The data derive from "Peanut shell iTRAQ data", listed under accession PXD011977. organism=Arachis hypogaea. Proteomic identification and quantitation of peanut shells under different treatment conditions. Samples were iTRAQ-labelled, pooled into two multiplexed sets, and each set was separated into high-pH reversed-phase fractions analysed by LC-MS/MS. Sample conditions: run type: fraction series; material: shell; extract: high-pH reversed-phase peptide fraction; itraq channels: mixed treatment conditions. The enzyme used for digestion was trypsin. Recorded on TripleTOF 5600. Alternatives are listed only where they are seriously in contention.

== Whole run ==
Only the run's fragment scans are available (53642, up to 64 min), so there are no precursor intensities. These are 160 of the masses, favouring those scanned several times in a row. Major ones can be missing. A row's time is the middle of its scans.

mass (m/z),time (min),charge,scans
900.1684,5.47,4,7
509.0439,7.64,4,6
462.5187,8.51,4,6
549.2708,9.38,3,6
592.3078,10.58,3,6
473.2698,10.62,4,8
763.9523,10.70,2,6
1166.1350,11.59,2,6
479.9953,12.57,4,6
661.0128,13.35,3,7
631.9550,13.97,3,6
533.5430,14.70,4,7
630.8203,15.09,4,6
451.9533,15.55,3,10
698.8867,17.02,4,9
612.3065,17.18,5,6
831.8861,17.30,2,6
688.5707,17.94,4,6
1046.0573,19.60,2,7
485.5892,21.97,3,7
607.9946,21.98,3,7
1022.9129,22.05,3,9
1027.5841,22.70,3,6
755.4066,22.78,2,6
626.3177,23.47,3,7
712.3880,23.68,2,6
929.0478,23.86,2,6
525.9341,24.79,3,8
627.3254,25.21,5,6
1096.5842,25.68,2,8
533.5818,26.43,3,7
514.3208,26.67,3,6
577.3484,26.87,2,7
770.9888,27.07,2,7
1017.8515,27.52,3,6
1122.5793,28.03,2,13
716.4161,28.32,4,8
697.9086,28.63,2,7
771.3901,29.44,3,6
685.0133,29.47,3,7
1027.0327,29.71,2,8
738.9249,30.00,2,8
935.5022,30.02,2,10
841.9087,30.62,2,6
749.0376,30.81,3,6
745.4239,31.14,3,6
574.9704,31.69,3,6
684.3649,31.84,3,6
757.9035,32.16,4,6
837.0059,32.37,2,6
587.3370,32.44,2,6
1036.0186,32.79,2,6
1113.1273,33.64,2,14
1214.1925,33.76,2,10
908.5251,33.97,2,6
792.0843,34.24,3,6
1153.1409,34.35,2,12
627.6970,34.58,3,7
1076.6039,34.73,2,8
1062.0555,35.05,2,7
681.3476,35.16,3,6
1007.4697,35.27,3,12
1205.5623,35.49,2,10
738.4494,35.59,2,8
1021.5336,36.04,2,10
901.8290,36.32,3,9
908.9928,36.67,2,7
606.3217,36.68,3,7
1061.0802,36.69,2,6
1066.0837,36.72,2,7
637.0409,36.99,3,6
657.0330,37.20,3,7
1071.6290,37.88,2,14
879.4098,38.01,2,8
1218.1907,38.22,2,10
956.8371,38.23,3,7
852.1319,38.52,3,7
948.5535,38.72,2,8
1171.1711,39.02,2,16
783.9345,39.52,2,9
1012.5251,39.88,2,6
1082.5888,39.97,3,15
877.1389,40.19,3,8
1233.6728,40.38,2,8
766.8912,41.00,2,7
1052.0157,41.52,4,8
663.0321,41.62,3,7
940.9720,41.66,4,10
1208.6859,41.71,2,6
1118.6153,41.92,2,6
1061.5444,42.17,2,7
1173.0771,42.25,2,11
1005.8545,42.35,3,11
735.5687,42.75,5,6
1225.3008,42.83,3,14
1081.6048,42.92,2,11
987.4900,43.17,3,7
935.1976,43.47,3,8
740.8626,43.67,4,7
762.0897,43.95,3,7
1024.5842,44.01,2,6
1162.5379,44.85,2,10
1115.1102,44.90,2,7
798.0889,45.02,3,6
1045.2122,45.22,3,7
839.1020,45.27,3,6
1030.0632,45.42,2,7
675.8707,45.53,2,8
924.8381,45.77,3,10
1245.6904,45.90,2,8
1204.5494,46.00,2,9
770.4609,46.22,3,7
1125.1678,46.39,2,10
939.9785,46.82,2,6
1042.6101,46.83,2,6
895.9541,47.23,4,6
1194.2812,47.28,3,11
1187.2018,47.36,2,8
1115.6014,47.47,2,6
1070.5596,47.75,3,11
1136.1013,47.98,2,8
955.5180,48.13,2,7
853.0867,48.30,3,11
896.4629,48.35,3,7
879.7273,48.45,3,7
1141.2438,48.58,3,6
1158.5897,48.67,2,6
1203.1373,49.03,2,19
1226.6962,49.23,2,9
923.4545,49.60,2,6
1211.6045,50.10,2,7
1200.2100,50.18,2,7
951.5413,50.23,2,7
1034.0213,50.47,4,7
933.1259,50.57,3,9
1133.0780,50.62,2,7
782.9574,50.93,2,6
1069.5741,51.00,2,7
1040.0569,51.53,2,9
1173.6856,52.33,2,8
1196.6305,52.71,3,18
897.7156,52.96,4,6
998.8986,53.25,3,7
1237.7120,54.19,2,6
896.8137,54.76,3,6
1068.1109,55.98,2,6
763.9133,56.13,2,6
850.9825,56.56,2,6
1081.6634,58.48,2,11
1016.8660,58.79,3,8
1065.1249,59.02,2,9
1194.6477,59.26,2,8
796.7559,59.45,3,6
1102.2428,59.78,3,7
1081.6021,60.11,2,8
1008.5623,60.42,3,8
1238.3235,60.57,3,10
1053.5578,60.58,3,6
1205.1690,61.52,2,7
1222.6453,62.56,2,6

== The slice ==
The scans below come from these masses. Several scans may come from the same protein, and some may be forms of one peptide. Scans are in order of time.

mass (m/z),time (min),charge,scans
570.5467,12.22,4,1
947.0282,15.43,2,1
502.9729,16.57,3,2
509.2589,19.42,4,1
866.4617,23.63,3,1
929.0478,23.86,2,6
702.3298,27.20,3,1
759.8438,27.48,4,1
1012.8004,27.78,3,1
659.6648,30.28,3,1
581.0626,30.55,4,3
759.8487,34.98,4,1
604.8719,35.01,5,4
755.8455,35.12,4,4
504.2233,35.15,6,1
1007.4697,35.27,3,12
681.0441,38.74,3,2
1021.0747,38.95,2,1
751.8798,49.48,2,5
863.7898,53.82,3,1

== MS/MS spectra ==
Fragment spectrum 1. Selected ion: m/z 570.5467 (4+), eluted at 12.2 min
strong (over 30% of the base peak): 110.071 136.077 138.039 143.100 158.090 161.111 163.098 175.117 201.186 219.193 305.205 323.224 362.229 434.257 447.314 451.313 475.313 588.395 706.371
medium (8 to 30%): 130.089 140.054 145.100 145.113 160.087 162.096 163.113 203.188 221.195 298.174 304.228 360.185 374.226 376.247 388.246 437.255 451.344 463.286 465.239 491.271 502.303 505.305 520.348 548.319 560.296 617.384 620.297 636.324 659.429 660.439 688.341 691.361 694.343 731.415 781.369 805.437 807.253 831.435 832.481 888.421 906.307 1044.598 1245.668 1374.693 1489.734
Ions assigned: nothing assigned
Likeliest peptide: not identified

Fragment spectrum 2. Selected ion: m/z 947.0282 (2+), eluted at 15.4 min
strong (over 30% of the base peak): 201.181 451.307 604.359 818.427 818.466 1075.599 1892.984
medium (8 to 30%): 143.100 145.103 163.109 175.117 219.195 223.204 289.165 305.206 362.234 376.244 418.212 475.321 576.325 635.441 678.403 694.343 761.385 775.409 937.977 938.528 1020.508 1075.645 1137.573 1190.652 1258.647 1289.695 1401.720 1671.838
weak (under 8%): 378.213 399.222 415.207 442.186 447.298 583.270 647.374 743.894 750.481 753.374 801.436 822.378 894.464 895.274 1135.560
Ions assigned: y3 (635.441) | y4 (750.481) | y7 (1075.599) | y8 (1190.652) | y9 (1289.695) | b1 (362.234) | b2 (475.321) | b3 (604.359) | b5 (818.466) | y10-NH3 (1401.720) | prec-NH3^2 (938.528)
Likeliest peptide: (itraq8)-GLEVDPNNDALK(itraq8)
ID confidence: 0.99
Protein: STI1 domain-containing protein (Ahy_A01g002740, A0A445ER99)

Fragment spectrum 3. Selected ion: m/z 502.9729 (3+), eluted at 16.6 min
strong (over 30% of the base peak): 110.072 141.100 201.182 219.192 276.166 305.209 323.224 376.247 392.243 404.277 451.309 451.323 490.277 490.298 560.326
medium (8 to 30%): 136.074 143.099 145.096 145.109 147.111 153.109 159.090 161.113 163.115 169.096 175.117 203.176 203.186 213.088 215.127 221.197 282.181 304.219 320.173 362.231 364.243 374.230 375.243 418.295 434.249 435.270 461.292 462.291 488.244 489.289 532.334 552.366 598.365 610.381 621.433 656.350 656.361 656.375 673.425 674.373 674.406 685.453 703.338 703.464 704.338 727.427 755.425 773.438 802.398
Ions assigned: y1 (451.323) | y3 (621.433) | b1 (376.247) | b2 (490.298) | b4 (674.373) | b5 (773.438) | b4-H2O (656.361) | b5-H2O (755.425) | a2 (462.291)
Likeliest peptide: (itraq8)-ANPSVLGLK(itraq8)
ID confidence: 0.90
Protein: Purple acid phosphatase (Ahy_B03g062693, A0A444ZV18)

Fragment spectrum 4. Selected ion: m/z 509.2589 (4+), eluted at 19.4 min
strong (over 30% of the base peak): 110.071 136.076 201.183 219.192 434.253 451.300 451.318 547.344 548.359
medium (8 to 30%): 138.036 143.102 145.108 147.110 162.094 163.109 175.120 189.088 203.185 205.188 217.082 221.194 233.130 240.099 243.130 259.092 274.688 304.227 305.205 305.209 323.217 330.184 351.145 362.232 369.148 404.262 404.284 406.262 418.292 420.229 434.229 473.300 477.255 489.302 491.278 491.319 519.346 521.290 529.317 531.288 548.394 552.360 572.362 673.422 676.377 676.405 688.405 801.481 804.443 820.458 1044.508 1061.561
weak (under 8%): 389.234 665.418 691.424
Ions assigned: y1 (451.318) | y2^2 (274.688) | b1 (434.253) | b2 (547.344) | b3 (676.377) | b4 (804.443) | b6 (1061.561) | b6-NH3 (1044.508) | a1 (406.262) | a2 (519.346) | immonium Y (136.076)
Likeliest peptide: (itraq8)-ELEQQEYFDPK(itraq8)
ID confidence: 0.99
Protein: STI1 domain-containing protein (Ahy_A01g002740, A0A445ER99)

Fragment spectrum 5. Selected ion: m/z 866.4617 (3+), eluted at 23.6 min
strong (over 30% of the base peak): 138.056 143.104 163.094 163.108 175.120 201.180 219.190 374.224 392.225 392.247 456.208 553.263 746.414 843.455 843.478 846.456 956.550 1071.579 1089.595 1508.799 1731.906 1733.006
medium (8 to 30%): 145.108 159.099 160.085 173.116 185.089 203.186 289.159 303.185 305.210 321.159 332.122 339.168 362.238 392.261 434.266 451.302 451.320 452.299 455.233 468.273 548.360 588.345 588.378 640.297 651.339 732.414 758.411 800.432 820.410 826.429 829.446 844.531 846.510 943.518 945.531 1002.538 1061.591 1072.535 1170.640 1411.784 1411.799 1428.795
Ions assigned: y1 (175.120) | y7 (746.414) | y8 (843.478) | y9 (956.550) | y10 (1071.579) | y11 (1170.640) | y15 (1508.799) | b1 (392.247) | b5 (732.414) | b6 (846.456) | b7 (945.531) | b8 (1002.538) | b9 (1089.595) | y8-NH3 (826.429) | b6-NH3 (829.446) | a9 (1061.591) | GSPP internal (339.168) | PGSVD internal (456.208) | PPGSVD internal (553.263) | tag ion (305.210)
Likeliest peptide: (itraq8)-SPVSGNVGSPPGSVDIPAVNSSIR
ID confidence: 0.99
Protein: HECT-type E3 ubiquitin transferase (Ahy_A03g016420, A0A445E3E8)

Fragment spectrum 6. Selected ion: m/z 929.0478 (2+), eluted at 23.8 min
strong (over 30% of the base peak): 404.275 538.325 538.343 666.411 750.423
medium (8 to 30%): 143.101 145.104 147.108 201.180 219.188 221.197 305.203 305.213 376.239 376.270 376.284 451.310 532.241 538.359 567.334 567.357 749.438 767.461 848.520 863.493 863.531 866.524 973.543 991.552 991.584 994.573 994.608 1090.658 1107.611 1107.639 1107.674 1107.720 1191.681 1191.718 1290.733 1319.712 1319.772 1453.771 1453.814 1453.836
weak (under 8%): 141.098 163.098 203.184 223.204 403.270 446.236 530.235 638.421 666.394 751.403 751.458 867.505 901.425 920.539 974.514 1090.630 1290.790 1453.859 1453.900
Ions assigned: y1 (451.310) | y2 (538.343) | y4 (750.423) | y5 (863.493) | y6 (991.584) | y7 (1090.630) | y8 (1191.681) | y9 (1290.733) | y10 (1453.814) | b1 (404.275) | b2 (567.334) | b3 (666.411) | b4 (767.461) | b5 (866.524) | b6 (994.573) | b7 (1107.674) | b9 (1319.772) | y6-H2O (973.543) | b4-H2O (749.438) | b5-H2O (848.520) | b7-NH3 (1090.658) | a1 (376.284) | a3 (638.421) | prec-NH3^2 (920.539)
Likeliest peptide: (itraq8)-VYVTVQLPDSK(itraq8)
ID confidence: 0.99
Protein: Co-chaperone protein p23 (Ahy_A06g027034, A0A445CMF2)

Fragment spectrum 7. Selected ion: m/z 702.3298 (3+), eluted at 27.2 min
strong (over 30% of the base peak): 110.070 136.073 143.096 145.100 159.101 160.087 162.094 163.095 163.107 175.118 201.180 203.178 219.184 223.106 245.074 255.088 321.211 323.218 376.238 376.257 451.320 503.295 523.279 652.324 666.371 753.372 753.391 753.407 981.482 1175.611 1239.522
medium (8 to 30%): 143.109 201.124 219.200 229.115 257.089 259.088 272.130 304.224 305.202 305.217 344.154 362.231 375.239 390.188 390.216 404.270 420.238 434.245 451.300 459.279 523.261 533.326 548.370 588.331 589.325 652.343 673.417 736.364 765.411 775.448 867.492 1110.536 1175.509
Ions assigned: y1 (175.118) | y3 (390.216) | y4 (503.295) | y6 (753.391) | y8 (981.482) | y9 (1110.536) | b2 (523.279) | b3 (652.324) | b4 (765.411) | b8 (1239.522) | y2-NH3 (272.130) | y6-NH3 (736.364) | immonium Y (136.073)
Likeliest peptide: (itraq8)-AM(ox)ELDDEDISYLTNR
ID confidence: 0.99
Protein: STI1 domain-containing protein (Ahy_A01g002740, A0A445ER99)

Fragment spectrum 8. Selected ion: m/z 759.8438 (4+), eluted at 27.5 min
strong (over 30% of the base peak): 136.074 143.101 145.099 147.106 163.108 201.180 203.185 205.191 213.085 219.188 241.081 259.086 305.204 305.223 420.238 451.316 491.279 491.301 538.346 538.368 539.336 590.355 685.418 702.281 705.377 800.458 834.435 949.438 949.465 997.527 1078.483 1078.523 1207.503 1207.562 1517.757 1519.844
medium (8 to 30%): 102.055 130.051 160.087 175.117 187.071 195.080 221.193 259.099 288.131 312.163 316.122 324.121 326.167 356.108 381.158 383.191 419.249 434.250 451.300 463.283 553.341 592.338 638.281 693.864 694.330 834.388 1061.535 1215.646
Ions assigned: y1 (451.316) | y2 (538.346) | y3 (685.418) | y4 (800.458) | y7 (1061.535) | b1 (491.301) | b2 (590.355) | b3 (705.377) | b4 (834.435) | b5 (949.465) | b6 (1078.483) | b7 (1207.562) | y7-CH4SO (997.527) | PDLG internal (383.191) | immonium E (102.055)
Likeliest peptide: (itraq8)-WVDEDEEEGAGEPDLGGM(ox)DFSK(itraq8)
ID confidence: 0.99
Protein: Co-chaperone protein p23 (Ahy_A06g027034, A0A445CMF2)

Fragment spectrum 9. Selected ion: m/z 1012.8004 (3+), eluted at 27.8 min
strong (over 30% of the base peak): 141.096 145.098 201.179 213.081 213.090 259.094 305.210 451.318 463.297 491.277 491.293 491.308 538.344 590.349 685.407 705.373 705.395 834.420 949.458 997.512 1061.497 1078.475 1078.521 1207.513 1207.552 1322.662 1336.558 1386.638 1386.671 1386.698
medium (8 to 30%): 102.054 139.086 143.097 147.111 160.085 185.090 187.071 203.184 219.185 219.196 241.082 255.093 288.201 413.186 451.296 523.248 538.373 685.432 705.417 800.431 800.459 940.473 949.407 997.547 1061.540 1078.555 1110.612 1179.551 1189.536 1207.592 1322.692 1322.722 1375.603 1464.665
The same neutral mass as scan 8, at another charge and at about the same time. Recurring here: that scan's b4, b5, b7, y1, y2, y3, y4 and y7.
Ions assigned: y1 (451.318) | y2 (538.344) | y3 (685.407) | y4 (800.459) | y7 (1061.540) | y10 (1386.698) | b1 (491.293) | b2 (590.349) | b3 (705.395) | b4 (834.420) | b5 (949.458) | b6 (1078.521) | b7 (1207.552) | b10 (1464.665) | y8-CH4SO (1110.612) | y10-CH4SO (1322.692) | b7-H2O (1189.536) | b9-H2O (1375.603) | a1 (463.297) | a7 (1179.551) | immonium E (102.054)
Likeliest peptide: (itraq8)-WVDEDEEEGAGEPDLGGM(ox)DFSK(itraq8)
ID confidence: 0.99
Protein: Co-chaperone protein p23 (Ahy_A06g027034, A0A445CMF2)

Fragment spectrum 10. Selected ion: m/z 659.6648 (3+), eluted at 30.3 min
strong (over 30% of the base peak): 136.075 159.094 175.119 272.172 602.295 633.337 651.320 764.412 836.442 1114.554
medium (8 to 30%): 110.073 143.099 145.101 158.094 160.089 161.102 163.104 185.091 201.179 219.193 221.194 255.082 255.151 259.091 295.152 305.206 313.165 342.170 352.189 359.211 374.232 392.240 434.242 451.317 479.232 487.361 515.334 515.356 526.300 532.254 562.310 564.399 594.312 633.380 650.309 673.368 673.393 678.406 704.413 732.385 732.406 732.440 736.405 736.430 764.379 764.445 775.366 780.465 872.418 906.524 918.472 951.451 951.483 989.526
Ions assigned: y1 (175.119) | y4 (526.300) | y5 (673.368) | y6 (836.442) | y7 (951.483) | b1 (392.240) | b3 (594.312) | b4 (651.320) | b5 (764.412) | y1-NH3 (158.094) | y2-NH3 (295.152) | immonium H (110.073) | immonium Y (136.075)
Likeliest peptide: (itraq8)-SSDGLVYDYFTIHR
ID confidence: 0.99
Protein: a variant or close relative of Purple acid phosphatase (Ahy_B03g062693, A0A444ZV18)

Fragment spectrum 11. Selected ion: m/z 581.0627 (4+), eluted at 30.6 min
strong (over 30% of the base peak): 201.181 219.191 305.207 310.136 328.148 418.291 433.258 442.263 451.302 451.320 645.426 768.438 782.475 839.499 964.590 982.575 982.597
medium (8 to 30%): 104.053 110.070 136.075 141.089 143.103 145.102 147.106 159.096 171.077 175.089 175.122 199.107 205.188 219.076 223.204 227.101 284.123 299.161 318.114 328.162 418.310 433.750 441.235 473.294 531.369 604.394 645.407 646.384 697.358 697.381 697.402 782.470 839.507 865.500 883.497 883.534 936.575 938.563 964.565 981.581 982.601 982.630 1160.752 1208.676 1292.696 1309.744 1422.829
Ions assigned: y1 (451.320) | y3 (697.381) | b1 (418.291) | b3 (645.426) | b4 (782.475) | b5 (883.534) | b5^2 (442.263) | b6 (982.597) | b8 (1208.676) | b9 (1309.744) | b10 (1422.829) | y5-H2O^2 (441.235) | b5-H2O^2 (433.258) | b5-NH3^2 (433.750) | b6-H2O (964.590) | b9-NH3 (1292.696) | b11-H2O^2 (768.438) | MAD internal (318.114) | PET internal (328.148) | immonium M (104.053) | immonium H (110.070)
Likeliest peptide: (itraq8)-IINHTVPETLMADMK(itraq8)
ID confidence: 0.99
Protein: 2-oxoglutarate-dependent dioxygenase DAO (Ahy_A02g007594, A0A445ECP4)

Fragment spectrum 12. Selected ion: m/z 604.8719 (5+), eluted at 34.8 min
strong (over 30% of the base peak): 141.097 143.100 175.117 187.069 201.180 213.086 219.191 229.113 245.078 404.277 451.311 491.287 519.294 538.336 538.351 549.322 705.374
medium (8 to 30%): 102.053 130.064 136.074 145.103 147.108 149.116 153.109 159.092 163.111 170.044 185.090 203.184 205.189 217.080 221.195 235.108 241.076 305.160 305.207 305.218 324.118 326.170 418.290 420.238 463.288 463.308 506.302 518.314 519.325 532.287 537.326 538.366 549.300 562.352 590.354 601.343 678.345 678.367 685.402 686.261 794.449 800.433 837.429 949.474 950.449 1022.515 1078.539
Compared with scan 8, the neutral mass is about 16.02 Da lighter. Recurring here: that scan's b2, b3, b5, y1, y2 and y3.
Ions assigned: y1 (451.311) | y2 (538.351) | y3 (685.402) | y4 (800.433) | b1 (491.287) | b2 (590.354) | b3 (705.374) | b5 (949.474) | a1 (463.288) | a2 (562.352) | PDL internal (326.170) | immonium E (102.053) | immonium W (159.092) | tag ion (305.207)
Likeliest peptide: (itraq8)-WVDEDEEEGAGEPDLGGMDFSK(itraq8)
ID confidence: 0.90
Protein: Co-chaperone protein p23 (Ahy_A06g027034, A0A445CMF2)

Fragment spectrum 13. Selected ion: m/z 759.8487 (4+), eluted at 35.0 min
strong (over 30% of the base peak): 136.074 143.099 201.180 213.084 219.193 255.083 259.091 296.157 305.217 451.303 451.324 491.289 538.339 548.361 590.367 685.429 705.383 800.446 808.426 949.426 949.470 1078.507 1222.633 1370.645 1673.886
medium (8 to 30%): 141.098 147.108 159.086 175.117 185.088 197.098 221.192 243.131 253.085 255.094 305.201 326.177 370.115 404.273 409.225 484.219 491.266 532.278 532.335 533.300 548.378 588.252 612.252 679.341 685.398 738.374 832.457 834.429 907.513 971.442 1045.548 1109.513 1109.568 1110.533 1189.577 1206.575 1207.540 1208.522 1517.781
The same neutral mass as scan 9, at another charge, but 7 min later. Recurring here: scan 9's b3, b4, b5, b6, b7, y1, y2 and y4.
Ions assigned: y1 (451.324) | y2 (538.339) | y3 (685.429) | y4 (800.446) | b1 (491.289) | b2 (590.367) | b3 (705.383) | b4 (834.429) | b5 (949.470) | b6 (1078.507) | b7 (1207.540) | y16-NH3^2 (971.442)
Likeliest peptide: (itraq8)-WVDEDEEEGAGEPDLGGM(ox)DFSK(itraq8)
ID confidence: 0.99
Protein: Co-chaperone protein p23 (Ahy_A06g027034, A0A445CMF2)

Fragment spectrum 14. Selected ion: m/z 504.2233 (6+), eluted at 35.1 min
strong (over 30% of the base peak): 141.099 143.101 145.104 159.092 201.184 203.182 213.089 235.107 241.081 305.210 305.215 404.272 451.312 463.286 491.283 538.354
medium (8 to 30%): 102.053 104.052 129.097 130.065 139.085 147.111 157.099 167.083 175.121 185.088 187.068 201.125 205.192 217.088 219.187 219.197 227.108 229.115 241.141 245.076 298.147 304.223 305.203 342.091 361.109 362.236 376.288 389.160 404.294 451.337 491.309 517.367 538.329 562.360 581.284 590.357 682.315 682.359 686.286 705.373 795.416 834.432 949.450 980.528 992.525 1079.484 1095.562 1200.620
The same neutral mass as scan 12, at another charge and at about the same time. Shared peaks include that scan's b1, b2, b3, y1 and y2.
Ions assigned: y1 (451.312) | y2 (538.354) | b1 (491.283) | b2 (590.357) | b3 (705.373) | b4 (834.432) | b5 (949.450) | a1 (463.286) | a2 (562.360) | immonium E (102.053) | immonium M (104.052) | immonium W (159.092) | tag ion (305.210)
Likeliest peptide: (itraq8)-WVDEDEEEGAGEPDLGGMDFSK(itraq8)
ID confidence: 0.90
Protein: Co-chaperone protein p23 (Ahy_A06g027034, A0A445CMF2)

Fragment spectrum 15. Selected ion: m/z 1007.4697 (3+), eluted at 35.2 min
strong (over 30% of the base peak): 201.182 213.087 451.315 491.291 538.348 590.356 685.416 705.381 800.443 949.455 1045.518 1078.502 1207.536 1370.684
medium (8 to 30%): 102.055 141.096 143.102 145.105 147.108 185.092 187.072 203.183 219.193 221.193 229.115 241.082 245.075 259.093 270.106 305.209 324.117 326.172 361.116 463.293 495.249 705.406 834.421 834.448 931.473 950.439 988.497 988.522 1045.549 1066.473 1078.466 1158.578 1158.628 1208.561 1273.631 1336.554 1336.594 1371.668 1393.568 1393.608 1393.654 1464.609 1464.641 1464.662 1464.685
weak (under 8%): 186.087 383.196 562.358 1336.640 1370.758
The same neutral mass as scan 12, at another charge and at about the same time. Shared peaks include scan 12's b1, b2, b3, b5, y1, y2, y3 and y4.
Ions assigned: y1 (451.315) | y2 (538.348) | y3 (685.416) | y4 (800.443) | y5 (931.473) | y6 (988.497) | y7 (1045.518) | y8 (1158.628) | y9 (1273.631) | y10 (1370.684) | b1 (491.291) | b2 (590.356) | b3 (705.381) | b4 (834.421) | b5 (949.455) | b6 (1078.502) | b7 (1207.536) | b8 (1336.594) | b9 (1393.608) | b10 (1464.641) | a1 (463.293) | a2 (562.358) | PD-CO internal (185.092) | GAG internal (186.087) | EG internal (187.072) | PD internal (213.087) | EE-H2O internal (241.082) | DE internal (245.075) | EE internal (259.093) | PDL internal (326.172) | GGMD internal (361.116) | immonium E (102.055) | tag ion (305.209)
Likeliest peptide: (itraq8)-WVDEDEEEGAGEPDLGGMDFSK(itraq8)
ID confidence: 0.99
Protein: Co-chaperone protein p23 (Ahy_A06g027034, A0A445CMF2)

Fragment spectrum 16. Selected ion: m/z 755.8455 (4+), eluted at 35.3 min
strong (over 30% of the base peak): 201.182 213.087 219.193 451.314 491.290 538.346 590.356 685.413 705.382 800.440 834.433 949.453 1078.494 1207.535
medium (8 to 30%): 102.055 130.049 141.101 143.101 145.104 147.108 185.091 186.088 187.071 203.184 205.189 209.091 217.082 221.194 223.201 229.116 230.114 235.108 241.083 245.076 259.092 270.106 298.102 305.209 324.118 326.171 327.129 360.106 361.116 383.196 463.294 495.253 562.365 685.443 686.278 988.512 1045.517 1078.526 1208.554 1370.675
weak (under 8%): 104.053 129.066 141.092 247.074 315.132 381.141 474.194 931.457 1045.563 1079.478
The same neutral mass as scan 12, in a different charge state. Recurring here: scan 12's b1, b2, b3, b5, y1, y2, y3 and y4.
Ions assigned: y1 (451.314) | y2 (538.346) | y3 (685.413) | y4 (800.440) | y6 (988.512) | y7 (1045.517) | y10 (1370.675) | b1 (491.290) | b2 (590.356) | b3 (705.382) | b4 (834.433) | b5 (949.453) | b6 (1078.494) | b7 (1207.535) | a1 (463.294) | a2 (562.365) | GA internal (129.066) | PD-CO internal (185.091) | GAG internal (186.088) | EG internal (187.071) | PD internal (213.087) | DE-CO internal (217.082) | DL internal (229.116) | FS internal (235.108) | DE internal (245.076) | MD internal (247.074) | EE internal (259.092) | PDL internal (326.171) | GGMD internal (361.116) | immonium E (102.055) | immonium M (104.053) | tag ion (305.209)
Likeliest peptide: (itraq8)-WVDEDEEEGAGEPDLGGMDFSK(itraq8)
ID confidence: 0.99
Protein: Co-chaperone protein p23 (Ahy_A06g027034, A0A445CMF2)

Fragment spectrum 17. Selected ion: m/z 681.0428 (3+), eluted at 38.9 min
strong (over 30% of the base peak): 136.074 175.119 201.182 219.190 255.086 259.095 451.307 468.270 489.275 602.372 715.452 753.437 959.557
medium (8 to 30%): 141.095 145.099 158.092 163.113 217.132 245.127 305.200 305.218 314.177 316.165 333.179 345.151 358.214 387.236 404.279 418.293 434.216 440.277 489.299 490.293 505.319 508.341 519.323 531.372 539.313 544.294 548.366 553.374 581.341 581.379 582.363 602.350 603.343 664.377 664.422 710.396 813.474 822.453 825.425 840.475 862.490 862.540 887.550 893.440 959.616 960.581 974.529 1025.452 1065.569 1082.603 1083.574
Ions assigned: y1 (175.119) | y5 (489.275) | y6 (602.372) | y7 (715.452) | y9 (959.557) | b1 (468.270) | b4 (753.437) | b5 (840.475) | y1-NH3 (158.092) | y3-NH3 (316.165) | b5-H2O (822.453) | b7-NH3 (1065.569) | a1 (440.277) | a2 (553.374) | PFL internal (358.214) | immonium Y (136.074)
Likeliest peptide: (itraq8)-YLTASNQPFLLGVTGR
ID confidence: 0.99
Protein: Uncharacterized protein (Ahy_B03g062656, A0A444ZUV5)

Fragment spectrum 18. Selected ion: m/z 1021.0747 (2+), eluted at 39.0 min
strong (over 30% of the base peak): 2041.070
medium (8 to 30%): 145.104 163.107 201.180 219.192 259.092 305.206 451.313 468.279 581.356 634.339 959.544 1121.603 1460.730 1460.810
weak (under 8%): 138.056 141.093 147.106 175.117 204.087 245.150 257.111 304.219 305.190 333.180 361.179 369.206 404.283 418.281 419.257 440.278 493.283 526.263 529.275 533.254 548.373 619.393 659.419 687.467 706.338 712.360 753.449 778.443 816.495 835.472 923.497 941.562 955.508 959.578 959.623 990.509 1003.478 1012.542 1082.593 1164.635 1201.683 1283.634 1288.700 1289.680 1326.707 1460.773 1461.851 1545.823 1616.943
Same neutral mass as scan 17, in a different charge state and at about the same time. Shared peaks include scan 17's b1, b4, y1 and y9.
Ions assigned: y1 (175.117) | y9 (959.578) | y11 (1201.683) | y12 (1288.700) | y14 (1460.773) | b1 (468.279) | b2 (581.356) | b4 (753.449) | b7 (1082.593) | b9 (1326.707) | y9-H2O (941.562) | y15-H2O^2 (778.443) | a1 (440.278) | prec-NH3^2 (1012.542)
Likeliest peptide: (itraq8)-YLTASNQPFLLGVTGR
ID confidence: 0.90
Protein: Uncharacterized protein (Ahy_B03g062656, A0A444ZUV5)

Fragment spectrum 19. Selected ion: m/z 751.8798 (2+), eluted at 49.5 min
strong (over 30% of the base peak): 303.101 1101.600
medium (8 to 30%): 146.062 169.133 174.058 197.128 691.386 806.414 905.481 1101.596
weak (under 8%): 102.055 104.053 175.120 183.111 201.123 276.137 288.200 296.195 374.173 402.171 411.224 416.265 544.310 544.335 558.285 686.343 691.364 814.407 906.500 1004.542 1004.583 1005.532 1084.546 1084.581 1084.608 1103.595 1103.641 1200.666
Ions assigned: y1 (175.120) | y2 (288.200) | y3 (416.265) | y4 (544.310) | y5 (691.386) | y6 (806.414) | y7 (905.481) | y8 (1004.542) | y9 (1101.600) | y10 (1200.666) | b1 (174.058) | b2 (303.101) | b3 (402.171) | y9-NH3 (1084.581) | a1 (146.062) | a3 (374.173) | VP-CO internal (169.133) | VP internal (197.128) | VPV internal (296.195) | PVVD internal (411.224) | immonium E (102.055) | immonium M (104.053)
Likeliest peptide: (ac)-MEVPVVDFQQLR
ID confidence: 0.99
Protein: 2-oxoglutarate-dependent dioxygenase DAO (Ahy_A02g007594, A0A445ECP4)

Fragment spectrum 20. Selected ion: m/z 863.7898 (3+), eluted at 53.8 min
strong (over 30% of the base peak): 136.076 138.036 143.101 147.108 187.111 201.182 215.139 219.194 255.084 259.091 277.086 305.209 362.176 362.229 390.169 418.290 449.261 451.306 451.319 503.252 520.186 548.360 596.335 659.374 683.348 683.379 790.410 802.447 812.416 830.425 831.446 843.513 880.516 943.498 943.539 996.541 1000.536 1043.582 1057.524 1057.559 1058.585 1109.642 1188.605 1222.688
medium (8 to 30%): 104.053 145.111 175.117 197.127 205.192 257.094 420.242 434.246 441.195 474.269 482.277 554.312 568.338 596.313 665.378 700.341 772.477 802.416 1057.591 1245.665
Ions assigned: nothing assigned
Likeliest peptide: no confident match

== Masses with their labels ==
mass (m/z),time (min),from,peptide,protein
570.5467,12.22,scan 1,no label,-
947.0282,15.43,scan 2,(itraq8)-GLEVDPNNDALK(itraq8),STI1 domain-containing protein (A0A445ER99)
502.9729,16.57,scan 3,(itraq8)-ANPSVLGLK(itraq8),Purple acid phosphatase (A0A444ZV18)
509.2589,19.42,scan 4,(itraq8)-ELEQQEYFDPK(itraq8),STI1 domain-containing protein (A0A445ER99)
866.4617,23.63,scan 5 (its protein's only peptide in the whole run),(itraq8)-SPVSGNVGSPPGSVDIPAVNSSIR,HECT-type E3 ubiquitin transferase (A0A445E3E8) (rests on one peptide)
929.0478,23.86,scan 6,(itraq8)-VYVTVQLPDSK(itraq8),Co-chaperone protein p23 (A0A445CMF2)
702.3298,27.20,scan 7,(itraq8)-AM(ox)ELDDEDISYLTNR,STI1 domain-containing protein (A0A445ER99)
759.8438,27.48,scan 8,(itraq8)-WVDEDEEEGAGEPDLGGM(ox)DFSK(itraq8),Co-chaperone protein p23 (A0A445CMF2)
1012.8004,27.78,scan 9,(itraq8)-WVDEDEEEGAGEPDLGGM(ox)DFSK(itraq8),Co-chaperone protein p23 (A0A445CMF2)
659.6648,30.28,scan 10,(itraq8)-SSDGLVYDYFTIHR,a variant or close relative of Purple acid phosphatase (A0A444ZV18)
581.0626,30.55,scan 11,(itraq8)-IINHTVPETLMADMK(itraq8),2-oxoglutarate-dependent dioxygenase DAO (A0A445ECP4)
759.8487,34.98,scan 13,(itraq8)-WVDEDEEEGAGEPDLGGM(ox)DFSK(itraq8),Co-chaperone protein p23 (A0A445CMF2)
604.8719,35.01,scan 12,(itraq8)-WVDEDEEEGAGEPDLGGMDFSK(itraq8),Co-chaperone protein p23 (A0A445CMF2)
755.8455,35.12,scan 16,(itraq8)-WVDEDEEEGAGEPDLGGMDFSK(itraq8),Co-chaperone protein p23 (A0A445CMF2)
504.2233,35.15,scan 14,(itraq8)-WVDEDEEEGAGEPDLGGMDFSK(itraq8),Co-chaperone protein p23 (A0A445CMF2)
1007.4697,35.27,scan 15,(itraq8)-WVDEDEEEGAGEPDLGGMDFSK(itraq8),Co-chaperone protein p23 (A0A445CMF2)
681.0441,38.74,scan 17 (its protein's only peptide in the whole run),(itraq8)-YLTASNQPFLLGVTGR,Uncharacterized protein (A0A444ZUV5) (rests on one peptide)
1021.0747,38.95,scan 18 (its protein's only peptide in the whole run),(itraq8)-YLTASNQPFLLGVTGR,Uncharacterized protein (A0A444ZUV5) (rests on one peptide)
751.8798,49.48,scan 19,(ac)-MEVPVVDFQQLR,2-oxoglutarate-dependent dioxygenase DAO (A0A445ECP4)
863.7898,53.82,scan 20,no label,-

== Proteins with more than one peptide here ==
- Scans 2, 4 and 7: 3 peptides of STI1 domain-containing protein (Ahy_A01g002740, A0A445ER99). These scans cover residues 96-107, 283-297 and 384-394 of its 585 residues.
- Scans 3 and 10: 2 peptides of Purple acid phosphatase (Ahy_B03g062693, A0A444ZV18) or of its close relatives.
- Scans 6, 8, 9, 12, 13, 14, 15 and 16: 2 peptides of Co-chaperone protein p23 (Ahy_A06g027034, A0A445CMF2). These scans cover residues 16-26 and 108-129 of its 207 residues.
- Scans 11 and 19: 2 peptides of 2-oxoglutarate-dependent dioxygenase DAO (Ahy_A02g007594, A0A445ECP4). These scans cover residues 18-29 and 50-64 of its 315 residues.